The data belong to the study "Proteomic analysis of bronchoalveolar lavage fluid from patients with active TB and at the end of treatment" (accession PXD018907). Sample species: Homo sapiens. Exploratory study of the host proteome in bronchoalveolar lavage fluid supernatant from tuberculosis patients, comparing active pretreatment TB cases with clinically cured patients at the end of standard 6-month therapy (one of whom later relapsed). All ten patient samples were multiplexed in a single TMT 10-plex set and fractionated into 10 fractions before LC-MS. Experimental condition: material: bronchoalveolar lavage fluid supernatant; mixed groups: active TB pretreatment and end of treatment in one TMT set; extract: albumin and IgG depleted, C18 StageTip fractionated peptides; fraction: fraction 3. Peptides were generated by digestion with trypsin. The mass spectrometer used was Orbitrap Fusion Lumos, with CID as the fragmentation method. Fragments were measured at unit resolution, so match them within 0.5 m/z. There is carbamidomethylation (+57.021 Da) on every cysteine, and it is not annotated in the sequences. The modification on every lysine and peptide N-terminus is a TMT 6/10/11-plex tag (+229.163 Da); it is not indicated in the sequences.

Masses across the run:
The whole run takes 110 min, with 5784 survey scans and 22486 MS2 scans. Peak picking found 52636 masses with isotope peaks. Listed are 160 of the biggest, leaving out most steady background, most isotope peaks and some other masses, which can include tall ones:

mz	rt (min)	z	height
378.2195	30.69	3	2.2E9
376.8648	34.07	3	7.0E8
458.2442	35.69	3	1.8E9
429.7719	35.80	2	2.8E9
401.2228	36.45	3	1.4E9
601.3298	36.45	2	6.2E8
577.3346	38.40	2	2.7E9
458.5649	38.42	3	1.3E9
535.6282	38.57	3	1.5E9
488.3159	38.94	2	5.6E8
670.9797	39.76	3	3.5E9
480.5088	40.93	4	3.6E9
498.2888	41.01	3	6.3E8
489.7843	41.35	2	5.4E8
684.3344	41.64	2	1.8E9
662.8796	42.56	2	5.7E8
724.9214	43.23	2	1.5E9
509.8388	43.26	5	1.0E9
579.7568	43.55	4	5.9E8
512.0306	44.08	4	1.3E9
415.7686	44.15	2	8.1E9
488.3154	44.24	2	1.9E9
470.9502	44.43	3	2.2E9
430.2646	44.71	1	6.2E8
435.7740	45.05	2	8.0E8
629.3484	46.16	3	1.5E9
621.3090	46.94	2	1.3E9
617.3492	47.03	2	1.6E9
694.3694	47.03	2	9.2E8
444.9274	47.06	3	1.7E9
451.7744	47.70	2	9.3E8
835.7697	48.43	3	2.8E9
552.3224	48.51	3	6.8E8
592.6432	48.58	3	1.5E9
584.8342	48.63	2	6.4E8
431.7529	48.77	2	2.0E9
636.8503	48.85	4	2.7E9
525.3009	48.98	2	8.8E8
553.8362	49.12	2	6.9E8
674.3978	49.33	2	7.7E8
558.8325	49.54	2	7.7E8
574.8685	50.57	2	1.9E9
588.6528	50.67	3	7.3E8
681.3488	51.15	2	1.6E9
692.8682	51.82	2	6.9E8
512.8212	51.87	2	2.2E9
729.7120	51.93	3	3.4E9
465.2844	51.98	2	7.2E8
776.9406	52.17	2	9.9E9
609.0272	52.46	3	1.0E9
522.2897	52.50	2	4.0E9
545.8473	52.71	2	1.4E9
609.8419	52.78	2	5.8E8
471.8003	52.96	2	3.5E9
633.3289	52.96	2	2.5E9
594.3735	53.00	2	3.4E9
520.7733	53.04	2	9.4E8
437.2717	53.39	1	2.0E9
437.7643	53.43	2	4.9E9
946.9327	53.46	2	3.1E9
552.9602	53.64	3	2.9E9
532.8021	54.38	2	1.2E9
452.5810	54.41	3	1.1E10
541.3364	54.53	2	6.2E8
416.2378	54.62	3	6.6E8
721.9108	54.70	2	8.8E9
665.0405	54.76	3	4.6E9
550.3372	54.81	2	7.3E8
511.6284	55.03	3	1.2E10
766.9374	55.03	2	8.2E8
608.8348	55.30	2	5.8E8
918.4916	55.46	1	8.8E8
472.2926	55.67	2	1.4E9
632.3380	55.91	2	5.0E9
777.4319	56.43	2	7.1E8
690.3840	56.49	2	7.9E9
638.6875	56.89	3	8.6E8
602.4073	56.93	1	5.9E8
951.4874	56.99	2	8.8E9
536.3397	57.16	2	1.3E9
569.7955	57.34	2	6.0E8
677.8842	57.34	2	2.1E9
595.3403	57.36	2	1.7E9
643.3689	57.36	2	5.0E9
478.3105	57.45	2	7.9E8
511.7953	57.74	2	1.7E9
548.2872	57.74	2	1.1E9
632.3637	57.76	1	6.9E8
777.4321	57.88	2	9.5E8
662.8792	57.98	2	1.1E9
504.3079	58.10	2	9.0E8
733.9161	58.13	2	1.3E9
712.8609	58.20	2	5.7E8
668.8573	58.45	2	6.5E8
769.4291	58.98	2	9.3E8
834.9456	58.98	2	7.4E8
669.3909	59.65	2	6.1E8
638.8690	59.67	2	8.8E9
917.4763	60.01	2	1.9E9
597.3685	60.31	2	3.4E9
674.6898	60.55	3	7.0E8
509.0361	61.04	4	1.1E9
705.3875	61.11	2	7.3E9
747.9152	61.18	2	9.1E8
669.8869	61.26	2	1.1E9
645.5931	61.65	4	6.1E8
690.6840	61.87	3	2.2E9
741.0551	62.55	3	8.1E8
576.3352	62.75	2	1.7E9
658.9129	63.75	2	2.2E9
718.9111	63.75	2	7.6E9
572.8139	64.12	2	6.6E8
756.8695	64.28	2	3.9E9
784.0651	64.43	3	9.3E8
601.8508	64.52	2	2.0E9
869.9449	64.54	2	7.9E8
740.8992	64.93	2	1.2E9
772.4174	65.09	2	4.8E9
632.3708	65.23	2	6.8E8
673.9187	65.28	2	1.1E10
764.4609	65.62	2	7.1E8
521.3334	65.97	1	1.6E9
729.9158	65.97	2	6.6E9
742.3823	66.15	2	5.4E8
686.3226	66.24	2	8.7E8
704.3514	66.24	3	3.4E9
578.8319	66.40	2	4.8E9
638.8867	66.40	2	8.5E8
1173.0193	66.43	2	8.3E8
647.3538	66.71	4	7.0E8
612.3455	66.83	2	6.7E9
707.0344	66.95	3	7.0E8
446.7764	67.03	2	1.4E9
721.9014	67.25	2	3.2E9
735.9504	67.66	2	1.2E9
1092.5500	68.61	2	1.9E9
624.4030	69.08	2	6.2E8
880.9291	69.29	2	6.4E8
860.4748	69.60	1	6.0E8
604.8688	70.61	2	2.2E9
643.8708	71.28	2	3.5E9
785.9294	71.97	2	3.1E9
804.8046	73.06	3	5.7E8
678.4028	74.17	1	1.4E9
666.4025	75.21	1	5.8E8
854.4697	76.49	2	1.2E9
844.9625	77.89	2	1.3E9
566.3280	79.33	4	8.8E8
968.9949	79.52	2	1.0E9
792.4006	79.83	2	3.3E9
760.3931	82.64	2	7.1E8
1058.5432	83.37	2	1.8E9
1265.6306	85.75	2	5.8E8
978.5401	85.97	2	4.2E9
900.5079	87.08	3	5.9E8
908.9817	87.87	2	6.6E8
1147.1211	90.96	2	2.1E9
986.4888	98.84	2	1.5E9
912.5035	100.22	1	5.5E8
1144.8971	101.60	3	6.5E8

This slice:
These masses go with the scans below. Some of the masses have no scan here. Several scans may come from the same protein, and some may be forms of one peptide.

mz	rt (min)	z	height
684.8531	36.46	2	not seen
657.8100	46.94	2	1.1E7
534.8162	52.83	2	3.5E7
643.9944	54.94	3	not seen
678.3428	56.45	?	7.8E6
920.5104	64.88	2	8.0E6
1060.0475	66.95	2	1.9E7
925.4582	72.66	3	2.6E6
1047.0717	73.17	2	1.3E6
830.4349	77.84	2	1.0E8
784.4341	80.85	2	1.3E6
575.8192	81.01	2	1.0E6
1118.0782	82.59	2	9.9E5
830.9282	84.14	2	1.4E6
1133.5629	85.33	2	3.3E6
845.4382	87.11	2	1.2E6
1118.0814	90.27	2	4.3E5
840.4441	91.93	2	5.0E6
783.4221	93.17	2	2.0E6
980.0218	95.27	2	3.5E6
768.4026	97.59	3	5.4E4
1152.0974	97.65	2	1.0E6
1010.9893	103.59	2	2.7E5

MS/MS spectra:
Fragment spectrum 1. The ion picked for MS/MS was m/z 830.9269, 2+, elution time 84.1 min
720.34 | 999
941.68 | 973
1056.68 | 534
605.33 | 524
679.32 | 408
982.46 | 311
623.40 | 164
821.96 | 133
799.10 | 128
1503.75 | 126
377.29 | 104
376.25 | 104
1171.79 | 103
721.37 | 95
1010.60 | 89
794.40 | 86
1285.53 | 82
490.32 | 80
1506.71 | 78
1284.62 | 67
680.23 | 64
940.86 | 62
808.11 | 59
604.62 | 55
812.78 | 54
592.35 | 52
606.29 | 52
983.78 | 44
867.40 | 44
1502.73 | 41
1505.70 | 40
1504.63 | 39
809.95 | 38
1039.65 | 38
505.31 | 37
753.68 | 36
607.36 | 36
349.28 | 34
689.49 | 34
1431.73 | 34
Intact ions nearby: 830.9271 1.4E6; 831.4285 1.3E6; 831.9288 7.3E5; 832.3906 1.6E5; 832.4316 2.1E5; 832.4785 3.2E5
Match: FLDN(deam)FDSSEK 0.99
Matched peaks:
- a1+, 349.28
- y1+, 376.25
- b1+, 377.29
- b2+, 490.32
- y2+, 505.31
- y3+, 592.35
- b3+, 605.33
- b3+ M+1, 606.29
- y4+, 679.32
- y4+ M+1, 680.23
- b4+, 720.34
- b4+ M+1, 721.37
- y5+, 794.40
- precursor-H2O++, 821.96
- b5+, 867.40
- y6+, 941.68
- b6+, 982.46
- y7+, 1056.68
- y9+, 1284.62
- b9+, 1285.53

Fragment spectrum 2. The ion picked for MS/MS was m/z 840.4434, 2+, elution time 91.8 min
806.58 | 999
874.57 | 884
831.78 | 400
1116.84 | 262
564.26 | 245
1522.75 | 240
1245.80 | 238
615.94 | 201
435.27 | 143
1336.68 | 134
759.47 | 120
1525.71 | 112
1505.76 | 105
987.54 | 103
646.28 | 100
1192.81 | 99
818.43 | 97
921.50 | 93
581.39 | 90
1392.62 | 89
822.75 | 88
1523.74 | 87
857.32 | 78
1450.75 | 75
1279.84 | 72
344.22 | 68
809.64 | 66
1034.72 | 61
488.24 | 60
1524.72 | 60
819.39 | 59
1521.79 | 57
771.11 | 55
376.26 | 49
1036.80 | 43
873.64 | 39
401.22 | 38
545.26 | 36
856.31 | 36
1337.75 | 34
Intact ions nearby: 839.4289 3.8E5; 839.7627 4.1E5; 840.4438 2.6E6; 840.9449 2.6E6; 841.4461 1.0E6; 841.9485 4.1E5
Match: NGSGTLDLEEFLR 0.99
Matched peaks:
- b1+, 344.22
- b2+, 401.22
- y3+, 435.27
- b3+, 488.24
- b4+, 545.26
- y4+, 564.26
- b5+, 646.28
- b6+, 759.47
- y6+, 806.58
- precursor-H2O++, 831.78
- b7-H2O+, 856.31
- b7-NH3+, 857.32
- b7+, 874.57
- y7+, 921.50
- b8+, 987.54
- y8+, 1034.72
- b9+, 1116.84
- y10+, 1192.81
- b10+, 1245.80
- y11+, 1279.84
- y12+, 1336.68
- y12+ M+1, 1337.75
- b11+, 1392.62
- b12+, 1505.76

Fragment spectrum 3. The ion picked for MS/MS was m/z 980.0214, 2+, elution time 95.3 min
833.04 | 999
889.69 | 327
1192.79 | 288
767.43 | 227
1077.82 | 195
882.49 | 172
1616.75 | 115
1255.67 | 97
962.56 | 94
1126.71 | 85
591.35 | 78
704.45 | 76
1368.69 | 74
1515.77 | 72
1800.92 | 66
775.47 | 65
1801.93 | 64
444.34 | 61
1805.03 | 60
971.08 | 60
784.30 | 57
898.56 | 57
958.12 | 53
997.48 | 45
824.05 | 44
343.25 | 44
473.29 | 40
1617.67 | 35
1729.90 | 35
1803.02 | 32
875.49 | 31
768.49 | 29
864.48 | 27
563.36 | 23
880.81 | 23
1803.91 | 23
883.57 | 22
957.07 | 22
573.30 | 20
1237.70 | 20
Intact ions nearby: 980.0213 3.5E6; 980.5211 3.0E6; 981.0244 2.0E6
Match: LTFLEEDDKDLY 0.99
Matched peaks:
- b1+, 343.25
- b2+, 444.34
- a3+, 563.36
- b3-H2O+, 573.30
- b3+, 591.35
- b4+, 704.45
- y4+, 767.43
- y4+ M+1, 768.49
- b9++, 775.47
- b10++, 833.04
- y5-H2O+, 864.48
- y5+, 882.49
- y5+ M+1, 883.57
- b11++, 889.69
- b6+, 962.56
- precursor-H2O++, 971.08
- y6+, 997.48
- y7+, 1126.71
- b8+, 1192.79
- y8-H2O+, 1237.70
- y8+, 1255.67
- y9+, 1368.69
- y10+, 1515.77
- y11+, 1616.75
- y11+ M+1, 1617.67

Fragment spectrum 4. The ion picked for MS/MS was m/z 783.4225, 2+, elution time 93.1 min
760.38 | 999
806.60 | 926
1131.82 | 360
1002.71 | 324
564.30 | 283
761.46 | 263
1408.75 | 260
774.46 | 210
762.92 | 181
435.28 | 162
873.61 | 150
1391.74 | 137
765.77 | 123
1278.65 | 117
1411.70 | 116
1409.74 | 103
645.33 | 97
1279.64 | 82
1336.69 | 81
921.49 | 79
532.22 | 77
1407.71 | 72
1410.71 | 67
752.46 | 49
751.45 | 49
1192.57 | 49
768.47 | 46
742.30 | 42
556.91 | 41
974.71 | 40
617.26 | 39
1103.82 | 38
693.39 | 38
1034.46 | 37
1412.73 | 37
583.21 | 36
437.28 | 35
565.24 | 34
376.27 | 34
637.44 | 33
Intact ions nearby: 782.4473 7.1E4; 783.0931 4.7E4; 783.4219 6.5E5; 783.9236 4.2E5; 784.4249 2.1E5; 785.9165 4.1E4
Against scan 2, this peptide measures about 114.04 Da lighter. Recurring here: scan 2's y3+, y4+, y6+, y7+, y8+, y10+ and y11+. Moved by the same mass: that scan's b5+ to 532.22 (b4+ here), b6+ to 645.33 (b5+ here), b7+ to 760.38 (b6+ here), b8+ to 873.61 (b7+ here), b9+ to 1002.71 (b8+ here).
Match: GSGTLDLEEFLR 0.99
Matched peaks:
- y3+, 435.28
- b4+, 532.22
- y4+, 564.30
- y4+ M+1, 565.24
- a5+, 617.26
- b5+, 645.33
- y5+, 693.39
- b6-H2O+, 742.30
- b6+, 760.38
- b6+ M+1, 761.46
- precursor-H2O++, 774.46
- y6+, 806.60
- b7+, 873.61
- y7+, 921.49
- b8+, 1002.71
- y8+, 1034.46
- y10+, 1192.57
- b10+, 1278.65
- y11+, 1279.64
- b11+, 1391.74

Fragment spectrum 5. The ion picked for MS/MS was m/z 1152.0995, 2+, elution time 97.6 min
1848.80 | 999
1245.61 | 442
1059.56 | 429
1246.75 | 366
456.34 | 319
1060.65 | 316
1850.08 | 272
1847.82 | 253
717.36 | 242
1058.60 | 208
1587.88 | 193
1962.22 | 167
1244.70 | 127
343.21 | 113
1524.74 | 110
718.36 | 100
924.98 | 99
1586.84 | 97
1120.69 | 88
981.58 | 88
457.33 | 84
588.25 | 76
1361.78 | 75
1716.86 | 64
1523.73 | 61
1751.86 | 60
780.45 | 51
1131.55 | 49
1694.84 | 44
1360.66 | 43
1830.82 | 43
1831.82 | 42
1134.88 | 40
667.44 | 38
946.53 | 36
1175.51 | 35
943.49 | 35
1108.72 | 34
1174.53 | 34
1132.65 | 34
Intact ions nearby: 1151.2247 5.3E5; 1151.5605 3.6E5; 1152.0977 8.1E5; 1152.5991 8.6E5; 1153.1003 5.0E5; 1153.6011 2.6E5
Match: IIPGGIYDADLNDEWVQR 0.99
Matched peaks:
- b1+, 343.21
- b2+, 456.34
- b2+ M+1, 457.33
- y4+, 588.25
- b5+, 667.44
- y5+, 717.36
- y5+ M+1, 718.36
- b6+, 780.45
- b7+, 943.49
- y7+, 946.53
- b8+, 1058.60
- y8+, 1059.56
- y8+ M+1, 1060.65
- y9+, 1174.53
- b10+, 1244.70
- y10+, 1245.61
- y10+ M+1, 1246.75
- y11+, 1360.66
- y12+, 1523.73
- b13+, 1586.84
- y16-NH3+, 1830.82
- y16-NH3+ M+1, 1831.82
- y16+, 1847.82

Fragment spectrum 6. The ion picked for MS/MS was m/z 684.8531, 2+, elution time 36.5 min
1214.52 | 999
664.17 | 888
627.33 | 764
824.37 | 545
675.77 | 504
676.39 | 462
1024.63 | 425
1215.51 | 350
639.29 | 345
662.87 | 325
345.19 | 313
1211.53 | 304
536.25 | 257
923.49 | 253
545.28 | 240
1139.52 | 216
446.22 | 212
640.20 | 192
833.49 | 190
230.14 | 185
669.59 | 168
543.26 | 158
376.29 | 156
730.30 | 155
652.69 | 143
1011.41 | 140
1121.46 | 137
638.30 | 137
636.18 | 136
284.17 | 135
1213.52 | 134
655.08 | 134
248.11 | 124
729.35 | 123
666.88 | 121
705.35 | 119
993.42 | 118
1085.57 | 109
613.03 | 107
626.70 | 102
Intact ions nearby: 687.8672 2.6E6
Match: DTVCQCK 0.99
Matched peaks:
- b1+, 345.19
- y1+, 376.29
- b2+, 446.22
- y2+, 536.25
- b3+, 545.28
- y3+, 664.17
- precursor-H2O++, 675.77
- b4+, 705.35
- y4+, 824.37
- b5+, 833.49
- y5+, 923.49
- b6+, 993.42
- y6+, 1024.63

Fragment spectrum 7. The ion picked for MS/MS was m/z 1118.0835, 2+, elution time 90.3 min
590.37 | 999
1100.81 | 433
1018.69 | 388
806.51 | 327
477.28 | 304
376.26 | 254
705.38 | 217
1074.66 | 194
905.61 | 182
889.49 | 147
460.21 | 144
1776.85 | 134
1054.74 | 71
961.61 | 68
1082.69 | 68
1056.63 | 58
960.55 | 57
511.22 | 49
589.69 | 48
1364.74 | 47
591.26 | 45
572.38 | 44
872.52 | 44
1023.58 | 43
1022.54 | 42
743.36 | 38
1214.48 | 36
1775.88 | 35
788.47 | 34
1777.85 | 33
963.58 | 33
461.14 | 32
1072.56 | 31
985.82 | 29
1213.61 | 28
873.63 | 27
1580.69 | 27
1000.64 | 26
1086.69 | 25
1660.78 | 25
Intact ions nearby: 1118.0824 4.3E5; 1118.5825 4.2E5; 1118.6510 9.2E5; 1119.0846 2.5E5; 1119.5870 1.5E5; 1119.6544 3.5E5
Match: no reliable match

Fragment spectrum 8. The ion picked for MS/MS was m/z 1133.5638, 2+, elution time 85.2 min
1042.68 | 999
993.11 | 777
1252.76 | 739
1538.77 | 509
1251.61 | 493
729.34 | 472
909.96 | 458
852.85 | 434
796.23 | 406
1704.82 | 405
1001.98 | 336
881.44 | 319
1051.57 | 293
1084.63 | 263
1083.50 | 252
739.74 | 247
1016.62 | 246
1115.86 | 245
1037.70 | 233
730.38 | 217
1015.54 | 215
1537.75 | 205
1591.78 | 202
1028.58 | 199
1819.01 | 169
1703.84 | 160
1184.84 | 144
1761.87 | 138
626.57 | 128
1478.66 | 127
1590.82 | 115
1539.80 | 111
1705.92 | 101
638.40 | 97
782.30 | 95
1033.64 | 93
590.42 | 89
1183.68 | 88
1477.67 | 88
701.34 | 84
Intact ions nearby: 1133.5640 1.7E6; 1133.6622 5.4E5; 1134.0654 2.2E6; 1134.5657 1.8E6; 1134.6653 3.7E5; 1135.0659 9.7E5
Match: THTCPPCPAPELLGGPSVF 0.90
Matched peaks:
- b9++, 626.57
- a4+, 701.34
- b4+, 729.34
- b4+ M+1, 730.38
- b17++, 1001.98
- y10+, 1015.54
- b7+, 1083.50
- y12+, 1183.68
- b9+, 1251.61
- b11+, 1477.67
- y15+, 1537.75
- b12+, 1590.82
- b13+, 1703.84

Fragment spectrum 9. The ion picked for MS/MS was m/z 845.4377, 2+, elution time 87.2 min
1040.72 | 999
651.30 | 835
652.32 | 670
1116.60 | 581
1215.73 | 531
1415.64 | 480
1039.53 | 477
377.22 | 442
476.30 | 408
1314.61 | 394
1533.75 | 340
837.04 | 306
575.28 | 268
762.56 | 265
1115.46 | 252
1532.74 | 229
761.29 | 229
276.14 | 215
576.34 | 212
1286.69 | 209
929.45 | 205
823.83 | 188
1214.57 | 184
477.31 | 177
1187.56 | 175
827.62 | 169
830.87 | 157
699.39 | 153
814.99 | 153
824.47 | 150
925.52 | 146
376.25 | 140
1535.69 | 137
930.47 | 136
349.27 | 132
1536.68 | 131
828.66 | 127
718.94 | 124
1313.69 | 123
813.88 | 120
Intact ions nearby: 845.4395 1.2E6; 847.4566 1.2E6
Match: FVVGEYDFVETR 0.99
Matched peaks:
- y2+, 276.14
- a1+, 349.27
- b1+, 377.22
- b2+, 476.30
- b2+ M+1, 477.31
- b3+, 575.28
- y5+, 651.30
- b5+, 761.29
- y7+, 929.45
- y7+ M+1, 930.47
- b7+, 1039.53
- y9+, 1115.46
- y10+, 1214.57
- y11+, 1313.69

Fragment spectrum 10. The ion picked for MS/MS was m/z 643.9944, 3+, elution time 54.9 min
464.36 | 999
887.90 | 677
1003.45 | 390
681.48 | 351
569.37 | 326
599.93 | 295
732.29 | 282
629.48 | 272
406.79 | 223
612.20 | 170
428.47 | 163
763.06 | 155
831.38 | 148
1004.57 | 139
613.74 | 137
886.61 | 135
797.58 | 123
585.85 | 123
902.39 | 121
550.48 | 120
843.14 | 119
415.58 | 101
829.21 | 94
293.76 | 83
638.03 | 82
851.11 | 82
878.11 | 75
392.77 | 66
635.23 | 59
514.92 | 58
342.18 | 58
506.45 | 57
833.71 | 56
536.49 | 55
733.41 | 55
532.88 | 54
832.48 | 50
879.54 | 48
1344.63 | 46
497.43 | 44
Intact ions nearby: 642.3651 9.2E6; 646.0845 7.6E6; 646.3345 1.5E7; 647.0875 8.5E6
Match: SLRPEDTAVYYCAR 0.99
Matched peaks:
- b3++, 293.76
- b4++, 342.18
- b5++, 406.79
- b6++, 464.36
- b7++, 514.92
- b8++, 550.48
- y4+ or b3-NH3+, 569.37
- b9++, 599.93
- precursor-H2O+++, 638.03
- b10++, 681.48
- y5+, 732.29
- y5+ M+1, 733.41
- b11++, 763.06
- y6+, 831.38
- y6+ M+1, 832.48
- b12++, 843.14
- y7+, 902.39
- y8+, 1003.45
- y8+ M+1, 1004.57
- y11+, 1344.63

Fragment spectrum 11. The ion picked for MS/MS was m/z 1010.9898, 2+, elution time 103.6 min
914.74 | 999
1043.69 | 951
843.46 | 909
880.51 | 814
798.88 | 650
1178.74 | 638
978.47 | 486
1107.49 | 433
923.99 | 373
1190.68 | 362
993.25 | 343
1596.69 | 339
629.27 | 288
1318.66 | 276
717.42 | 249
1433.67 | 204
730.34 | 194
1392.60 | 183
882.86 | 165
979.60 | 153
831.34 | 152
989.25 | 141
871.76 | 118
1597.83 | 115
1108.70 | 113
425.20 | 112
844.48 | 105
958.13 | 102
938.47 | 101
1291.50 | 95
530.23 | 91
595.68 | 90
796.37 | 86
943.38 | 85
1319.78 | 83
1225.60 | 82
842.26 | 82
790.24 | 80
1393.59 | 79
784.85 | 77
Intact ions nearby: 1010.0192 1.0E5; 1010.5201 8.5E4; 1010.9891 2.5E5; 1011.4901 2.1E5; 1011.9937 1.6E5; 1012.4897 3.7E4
Match: DGQVTLAEFQDYYSGV 0.99
Matched peaks:
- y4+, 425.20
- b3+, 530.23
- b4+, 629.27
- b5+, 730.34
- y7+, 831.34
- b6+, 843.46
- b6+ M+1, 844.48
- b7+, 914.74
- y8+, 978.47
- y8+ M+1, 979.60
- b8+, 1043.69
- y9+, 1107.49
- y10+, 1178.74
- b9+, 1190.68
- y11+, 1291.50
- b10+, 1318.66
- b10+ M+1, 1319.78
- y12+, 1392.60
- y12+ M+1, 1393.59
- b11+, 1433.67
- b12+, 1596.69
- b12+ M+1, 1597.83

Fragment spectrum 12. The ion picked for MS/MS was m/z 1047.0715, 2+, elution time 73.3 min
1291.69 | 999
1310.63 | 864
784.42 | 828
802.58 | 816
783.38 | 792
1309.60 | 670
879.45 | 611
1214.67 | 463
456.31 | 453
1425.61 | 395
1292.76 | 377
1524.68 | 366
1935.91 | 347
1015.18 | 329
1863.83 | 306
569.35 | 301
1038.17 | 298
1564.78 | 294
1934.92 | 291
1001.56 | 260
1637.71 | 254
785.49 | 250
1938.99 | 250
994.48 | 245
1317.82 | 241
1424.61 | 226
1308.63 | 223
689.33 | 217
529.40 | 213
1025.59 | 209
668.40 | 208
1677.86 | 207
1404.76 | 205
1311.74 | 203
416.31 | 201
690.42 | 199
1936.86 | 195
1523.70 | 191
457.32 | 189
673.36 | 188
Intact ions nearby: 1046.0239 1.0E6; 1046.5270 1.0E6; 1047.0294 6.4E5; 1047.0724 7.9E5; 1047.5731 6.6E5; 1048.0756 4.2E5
Match: SVLGSEPSLDSEVTSK 0.90
Matched peaks:
- b2+, 416.31
- b3+, 529.40
- b5+, 673.36
- y13++, 783.38
- b6-H2O+, 784.42
- b6-H2O+ M+1, 785.49
- b6+, 802.58
- y6+, 879.45
- y7+, 994.48
- precursor-H2O++, 1038.17
- b10+, 1214.67
- y10+, 1291.69
- y10+ M+1, 1292.76
- y13+, 1564.78
- y14+, 1677.86

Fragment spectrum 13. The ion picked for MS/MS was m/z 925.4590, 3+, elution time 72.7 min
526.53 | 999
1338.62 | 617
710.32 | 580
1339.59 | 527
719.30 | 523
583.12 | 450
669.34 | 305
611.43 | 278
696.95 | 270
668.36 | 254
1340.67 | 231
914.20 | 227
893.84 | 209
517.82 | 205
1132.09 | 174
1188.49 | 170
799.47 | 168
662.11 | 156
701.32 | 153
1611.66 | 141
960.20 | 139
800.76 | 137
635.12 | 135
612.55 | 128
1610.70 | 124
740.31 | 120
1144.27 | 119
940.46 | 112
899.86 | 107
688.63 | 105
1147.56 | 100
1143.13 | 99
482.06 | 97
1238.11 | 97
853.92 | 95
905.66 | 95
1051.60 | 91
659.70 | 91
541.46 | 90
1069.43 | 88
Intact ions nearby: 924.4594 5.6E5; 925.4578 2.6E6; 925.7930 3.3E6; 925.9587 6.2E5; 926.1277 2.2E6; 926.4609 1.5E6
Match: VLVSGNHDIGNTPTAETVEEFCR 0.99
Matched peaks:
- y3+, 482.06
- b8++, 526.53
- b3+, 541.46
- b9++, 583.12
- y4+ or b10++, 611.43
- y17+++ or b11-H2O++, 659.70
- b11++, 668.36
- y11++, 669.34
- b12++, 719.30
- y5+, 740.31
- b6+, 799.47
- y7+, 940.46
- b8+, 1051.60
- y8+, 1069.43
- b9-NH3+ or b20++, 1147.56
- y11+, 1338.62
- y11+ M+1, 1339.59
- y14+, 1610.70
- y14+ M+1, 1611.66

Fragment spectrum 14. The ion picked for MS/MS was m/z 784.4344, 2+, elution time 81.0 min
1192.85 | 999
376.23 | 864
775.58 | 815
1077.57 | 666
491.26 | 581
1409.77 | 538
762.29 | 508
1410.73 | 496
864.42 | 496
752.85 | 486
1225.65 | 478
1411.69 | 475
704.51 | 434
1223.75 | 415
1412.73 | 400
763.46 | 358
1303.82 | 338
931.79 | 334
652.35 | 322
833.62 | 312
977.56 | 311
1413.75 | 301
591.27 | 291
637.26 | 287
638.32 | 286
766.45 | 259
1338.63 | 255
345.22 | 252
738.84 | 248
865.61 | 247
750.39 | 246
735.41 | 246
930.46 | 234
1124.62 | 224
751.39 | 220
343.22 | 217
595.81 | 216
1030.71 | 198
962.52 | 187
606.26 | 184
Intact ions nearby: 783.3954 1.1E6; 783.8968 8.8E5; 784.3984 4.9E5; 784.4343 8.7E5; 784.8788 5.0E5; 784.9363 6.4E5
Relative to scan 3, this peptide measures about 391.17 Da lighter. Shared peaks include that scan's b1+, b3+, b4+, b6+ and b8+. Moved by the same mass: scan 3's y4+ to 376.23 (y1+ here), y5+ to 491.26 (y2+ here), y6+ to 606.26 (y3+ here), y7+ to 735.41 (y4+ here), y8+ to 864.42 (y5+ here).
Match: LTFLEEDDK 0.99
Matched peaks:
- b1+, 343.22
- y1+, 376.23
- y2+, 491.26
- b3+, 591.27
- y3+, 606.26
- b4+, 704.51
- y4+, 735.41
- precursor-H2O++, 775.58
- b5+, 833.62
- y5+, 864.42
- y5+ M+1, 865.61
- b6+, 962.52
- y6+, 977.56
- b7+, 1077.57
- y7+, 1124.62
- b8+, 1192.85
- y8+, 1225.65

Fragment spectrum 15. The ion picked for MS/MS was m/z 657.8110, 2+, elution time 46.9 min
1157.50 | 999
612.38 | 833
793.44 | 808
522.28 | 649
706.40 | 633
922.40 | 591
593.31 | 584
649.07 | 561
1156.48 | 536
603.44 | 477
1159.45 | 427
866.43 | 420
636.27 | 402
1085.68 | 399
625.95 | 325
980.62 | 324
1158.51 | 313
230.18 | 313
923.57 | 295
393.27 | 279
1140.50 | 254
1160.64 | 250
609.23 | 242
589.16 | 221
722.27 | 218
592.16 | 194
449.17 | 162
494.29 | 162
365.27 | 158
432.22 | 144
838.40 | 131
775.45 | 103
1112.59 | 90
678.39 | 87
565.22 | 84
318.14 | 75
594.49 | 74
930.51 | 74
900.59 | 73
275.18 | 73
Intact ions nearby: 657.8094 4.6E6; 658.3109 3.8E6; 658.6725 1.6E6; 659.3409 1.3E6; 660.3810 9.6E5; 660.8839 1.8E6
Match: YEALCGGCR 0.99
Matched peaks:
- y2-NH3+, 318.14
- a1+, 365.27
- b1+, 393.27
- y4-NH3+, 432.22
- y4+, 449.17
- a2+, 494.29
- b2+, 522.28
- a3+, 565.22
- y5-NH3+, 592.16
- b3+, 593.31
- b3+ M+1, 594.49
- y5+, 609.23
- precursor-H2O++, 649.07
- a4+, 678.39
- b4+, 706.40
- y6+, 722.27
- y7+, 793.44
- a5+, 838.40
- b5+, 866.43
- y8+, 922.40
- y8+ M+1, 923.57
- b7+, 980.62
- a8+, 1112.59
- b8+, 1140.50

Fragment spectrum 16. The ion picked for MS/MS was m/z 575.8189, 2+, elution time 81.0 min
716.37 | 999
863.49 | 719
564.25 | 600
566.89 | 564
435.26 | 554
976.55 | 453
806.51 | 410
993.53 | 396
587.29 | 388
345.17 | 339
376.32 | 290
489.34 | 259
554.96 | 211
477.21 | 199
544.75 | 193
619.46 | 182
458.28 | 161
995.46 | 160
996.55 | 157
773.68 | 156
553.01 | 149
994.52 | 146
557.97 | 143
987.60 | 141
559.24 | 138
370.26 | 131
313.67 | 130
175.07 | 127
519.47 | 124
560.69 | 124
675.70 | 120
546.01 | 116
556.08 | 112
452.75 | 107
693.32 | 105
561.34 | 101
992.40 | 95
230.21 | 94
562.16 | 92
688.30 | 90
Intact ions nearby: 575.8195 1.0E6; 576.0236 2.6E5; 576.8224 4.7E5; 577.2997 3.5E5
Relative to scan 4, this peptide measures about 415.21 Da lighter. Shared peaks include that scan's y3+, y4+, y5+ and y6+. Moved by the same mass: that scan's b6+ to 345.17 (b1+ here), b7+ to 458.28 (b2+ here), b8+ to 587.29 (b3+ here), b10+ to 863.49 (b5+ here), b11+ to 976.55 (b6+ here).
Match: DLEEFLR 0.99
Matched peaks:
- y1+, 175.07
- b1+, 345.17
- y3+, 435.26
- b2+, 458.28
- a3+, 559.24
- y4+, 564.25
- precursor-H2O++, 566.89
- b3+, 587.29
- y5+, 693.32
- b4+, 716.37
- y6+, 806.51
- b5+, 863.49
- b6+, 976.55

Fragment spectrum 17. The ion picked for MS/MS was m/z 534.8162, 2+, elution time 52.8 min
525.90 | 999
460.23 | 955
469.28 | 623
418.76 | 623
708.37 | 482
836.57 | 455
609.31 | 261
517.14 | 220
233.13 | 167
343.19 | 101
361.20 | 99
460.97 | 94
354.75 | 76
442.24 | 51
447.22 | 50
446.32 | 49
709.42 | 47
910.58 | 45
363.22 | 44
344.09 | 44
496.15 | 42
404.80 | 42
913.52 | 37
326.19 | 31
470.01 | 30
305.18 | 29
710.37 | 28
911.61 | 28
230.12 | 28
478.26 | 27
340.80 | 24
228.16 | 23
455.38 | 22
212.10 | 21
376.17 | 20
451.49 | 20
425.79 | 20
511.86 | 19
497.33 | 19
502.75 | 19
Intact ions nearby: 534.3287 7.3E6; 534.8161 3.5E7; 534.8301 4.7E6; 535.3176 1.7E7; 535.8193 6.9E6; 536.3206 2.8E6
Match: HEIVQTL 0.99
Matched peaks:
- y2+, 233.13
- y3-H2O+, 343.19
- y3+, 361.20
- b5++, 418.76
- y4-H2O+, 442.24
- y4+, 460.23
- b6++, 469.28
- b2-H2O+, 478.26
- b2+, 496.15
- b2+ M+1, 497.33
- precursor-H2O++, 525.90
- b3+, 609.31
- b4+, 708.37
- b4+ M+1, 709.42
- b5+, 836.57

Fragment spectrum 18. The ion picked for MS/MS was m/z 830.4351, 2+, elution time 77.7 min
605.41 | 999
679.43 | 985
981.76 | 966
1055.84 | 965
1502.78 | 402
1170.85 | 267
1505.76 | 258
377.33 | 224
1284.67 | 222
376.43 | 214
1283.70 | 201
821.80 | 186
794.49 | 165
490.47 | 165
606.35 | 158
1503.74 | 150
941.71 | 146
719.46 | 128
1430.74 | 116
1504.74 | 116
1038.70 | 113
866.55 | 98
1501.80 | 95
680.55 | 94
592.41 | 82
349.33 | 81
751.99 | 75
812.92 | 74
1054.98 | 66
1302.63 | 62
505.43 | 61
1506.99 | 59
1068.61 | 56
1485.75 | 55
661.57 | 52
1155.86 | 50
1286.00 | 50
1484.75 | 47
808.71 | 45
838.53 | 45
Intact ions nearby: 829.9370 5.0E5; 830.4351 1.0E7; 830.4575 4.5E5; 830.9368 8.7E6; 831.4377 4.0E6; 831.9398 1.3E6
Relative to scan 1, the neutral mass is about 0.98 Da lighter. Shared peaks include that scan's b2+, b3+, y1+, y2+, y3+, y4+, y5+ and y6+.
Match: FLDNFDSSEK 0.99
Matched peaks:
- a1+, 349.33
- y1+, 376.43
- b1+, 377.33
- b2+, 490.47
- y2+, 505.43
- y3+, 592.41
- b3+, 605.41
- b3+ M+1, 606.35
- y4-H2O+, 661.57
- y4+, 679.43
- y4+ M+1, 680.55
- b4+, 719.46
- y5+, 794.49
- precursor-H2O++, 821.80
- a5+, 838.53
- b5+, 866.55
- y6+, 941.71
- b6+, 981.76
- y7+, 1055.84
- b7+, 1068.61
- y9+, 1283.70
- b9+, 1284.67

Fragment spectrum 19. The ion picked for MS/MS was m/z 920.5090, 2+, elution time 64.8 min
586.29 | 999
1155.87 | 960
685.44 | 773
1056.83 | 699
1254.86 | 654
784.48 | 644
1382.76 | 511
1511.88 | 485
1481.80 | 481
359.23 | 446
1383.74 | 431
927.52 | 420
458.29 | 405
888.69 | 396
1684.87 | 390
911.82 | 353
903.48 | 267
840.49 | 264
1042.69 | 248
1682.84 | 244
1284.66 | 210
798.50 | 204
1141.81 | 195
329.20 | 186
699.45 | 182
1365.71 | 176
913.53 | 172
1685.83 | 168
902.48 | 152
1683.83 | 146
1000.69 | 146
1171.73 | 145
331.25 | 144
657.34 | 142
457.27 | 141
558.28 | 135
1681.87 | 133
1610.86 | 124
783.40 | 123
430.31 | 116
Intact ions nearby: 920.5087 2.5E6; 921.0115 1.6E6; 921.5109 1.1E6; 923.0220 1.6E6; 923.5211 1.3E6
Match: Q(deam)VQLVQ(deam)SGGGVVQPGR 0.99
Matched peaks:
- y3+, 329.20
- a1+, 331.25
- b1+, 359.23
- a2+, 430.31
- y4+, 457.27
- b2+, 458.29
- a3+, 558.28
- b3+, 586.29
- b4+, 699.45
- b5+, 798.50
- precursor-H2O++, 911.82
- y10+, 913.53
- b6+, 927.52
- y11+, 1042.69
- y13+, 1254.86
- b11+, 1284.66
- y14-NH3+ or b12-H2O+, 1365.71
- y14+, 1382.76
- y15+, 1481.80
- b13+, 1511.88

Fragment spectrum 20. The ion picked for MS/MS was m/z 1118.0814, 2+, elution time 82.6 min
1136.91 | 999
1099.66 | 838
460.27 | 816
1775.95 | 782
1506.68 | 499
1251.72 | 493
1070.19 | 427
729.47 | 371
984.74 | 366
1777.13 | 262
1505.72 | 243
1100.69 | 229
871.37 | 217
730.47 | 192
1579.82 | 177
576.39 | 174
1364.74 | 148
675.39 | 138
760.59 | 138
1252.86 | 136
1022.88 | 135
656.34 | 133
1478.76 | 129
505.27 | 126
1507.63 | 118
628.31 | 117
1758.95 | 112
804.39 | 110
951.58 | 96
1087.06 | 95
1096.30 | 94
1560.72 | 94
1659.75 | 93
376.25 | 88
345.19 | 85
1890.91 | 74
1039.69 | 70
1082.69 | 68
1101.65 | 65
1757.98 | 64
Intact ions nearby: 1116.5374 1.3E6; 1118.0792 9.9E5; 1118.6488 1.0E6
Match: DDPVTNLN(deam)NAFEVAEK 0.98
Matched peaks:
- b1+, 345.19
- y1+, 376.25
- b2+, 460.27
- y2+, 505.27
- y3+, 576.39
- a4+, 628.31
- b4+, 656.34
- y4+, 675.39
- a5+, 729.47
- y5+, 804.39
- b6+, 871.37
- y6+, 951.58
- b8-NH3+, 1082.69
- b8+, 1099.66
- b8+ M+1, 1100.69
- y9+, 1251.72
- y9+ M+1, 1252.86
- y10+, 1364.74
- y11+, 1478.76
- b12+, 1560.72
- y12+, 1579.82
- b13+, 1659.75
- y14-H2O+, 1757.98
- y14-NH3+, 1758.95
- y14+, 1775.95
- y14+ M+1, 1777.13
- y15+, 1890.91

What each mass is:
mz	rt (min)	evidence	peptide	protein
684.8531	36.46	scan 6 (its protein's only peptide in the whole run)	DTVCQCK	TNFRSF10C (rests on one peptide)
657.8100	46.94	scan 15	YEALCGGCR	IFI30
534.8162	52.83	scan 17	HEIVQTL	SELENBP1
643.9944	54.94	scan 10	SLRPEDTAVYYCAR	Immunoglobulin gamma-1 heavy chain (P0DOX5)
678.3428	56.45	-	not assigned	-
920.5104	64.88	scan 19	Q(deam)VQLVQ(deam)SGGGVVQPGR	Immunoglobulin gamma-1 heavy chain (P0DOX5)
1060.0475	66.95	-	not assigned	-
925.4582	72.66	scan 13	VLVSGNHDIGNTPTAETVEEFCR	CPPED1
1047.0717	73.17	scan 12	SVLGSEPSLDSEVTSK	DPP3
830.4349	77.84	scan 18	FLDNFDSSEK	CAPS
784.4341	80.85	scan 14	LTFLEEDDK	DPP3
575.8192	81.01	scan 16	DLEEFLR	CAPS (or a close relative)
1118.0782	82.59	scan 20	DDPVTNLN(deam)NAFEVAEK	ACTN4
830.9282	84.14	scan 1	FLDN(deam)FDSSEK	CAPS
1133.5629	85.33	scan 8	THTCPPCPAPELLGGPSVF	Immunoglobulin gamma-1 heavy chain (P0DOX5) (or a close relative)
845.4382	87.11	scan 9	FVVGEYDFVETR	NPEPPS (or a close relative)
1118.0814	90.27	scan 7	not assigned	-
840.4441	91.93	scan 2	NGSGTLDLEEFLR	CAPS
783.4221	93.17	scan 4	GSGTLDLEEFLR	CAPS
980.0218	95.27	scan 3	LTFLEEDDKDLY	DPP3
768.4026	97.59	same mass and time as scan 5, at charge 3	IIPGGIYDADLNDEWVQR	CST4
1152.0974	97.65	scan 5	IIPGGIYDADLNDEWVQR	CST4
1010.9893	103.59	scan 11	DGQVTLAEFQDYYSGV	CAPS

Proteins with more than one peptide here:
- Scans 1, 2, 4, 11, 16 and 18: 5 peptides of Calcyphosin (CAPS, Q13938). These scans cover residues 158-170 and 230-255 of its 275 residues. 1 of the peptides could also come from a close relative.
- Scans 3, 12 and 14: 3 peptides of Dipeptidyl peptidase 3 (DPP3, Q9NY33). These scans cover residues 218-233 and 424-435 of its 737 residues.
- Scans 8, 10 and 19: 3 peptides of Immunoglobulin gamma-1 heavy chain (P0DOX5). These scans cover residues 1-16, 85-98 and 225-243 of its 449 residues. 1 of the peptides could also come from a close relative.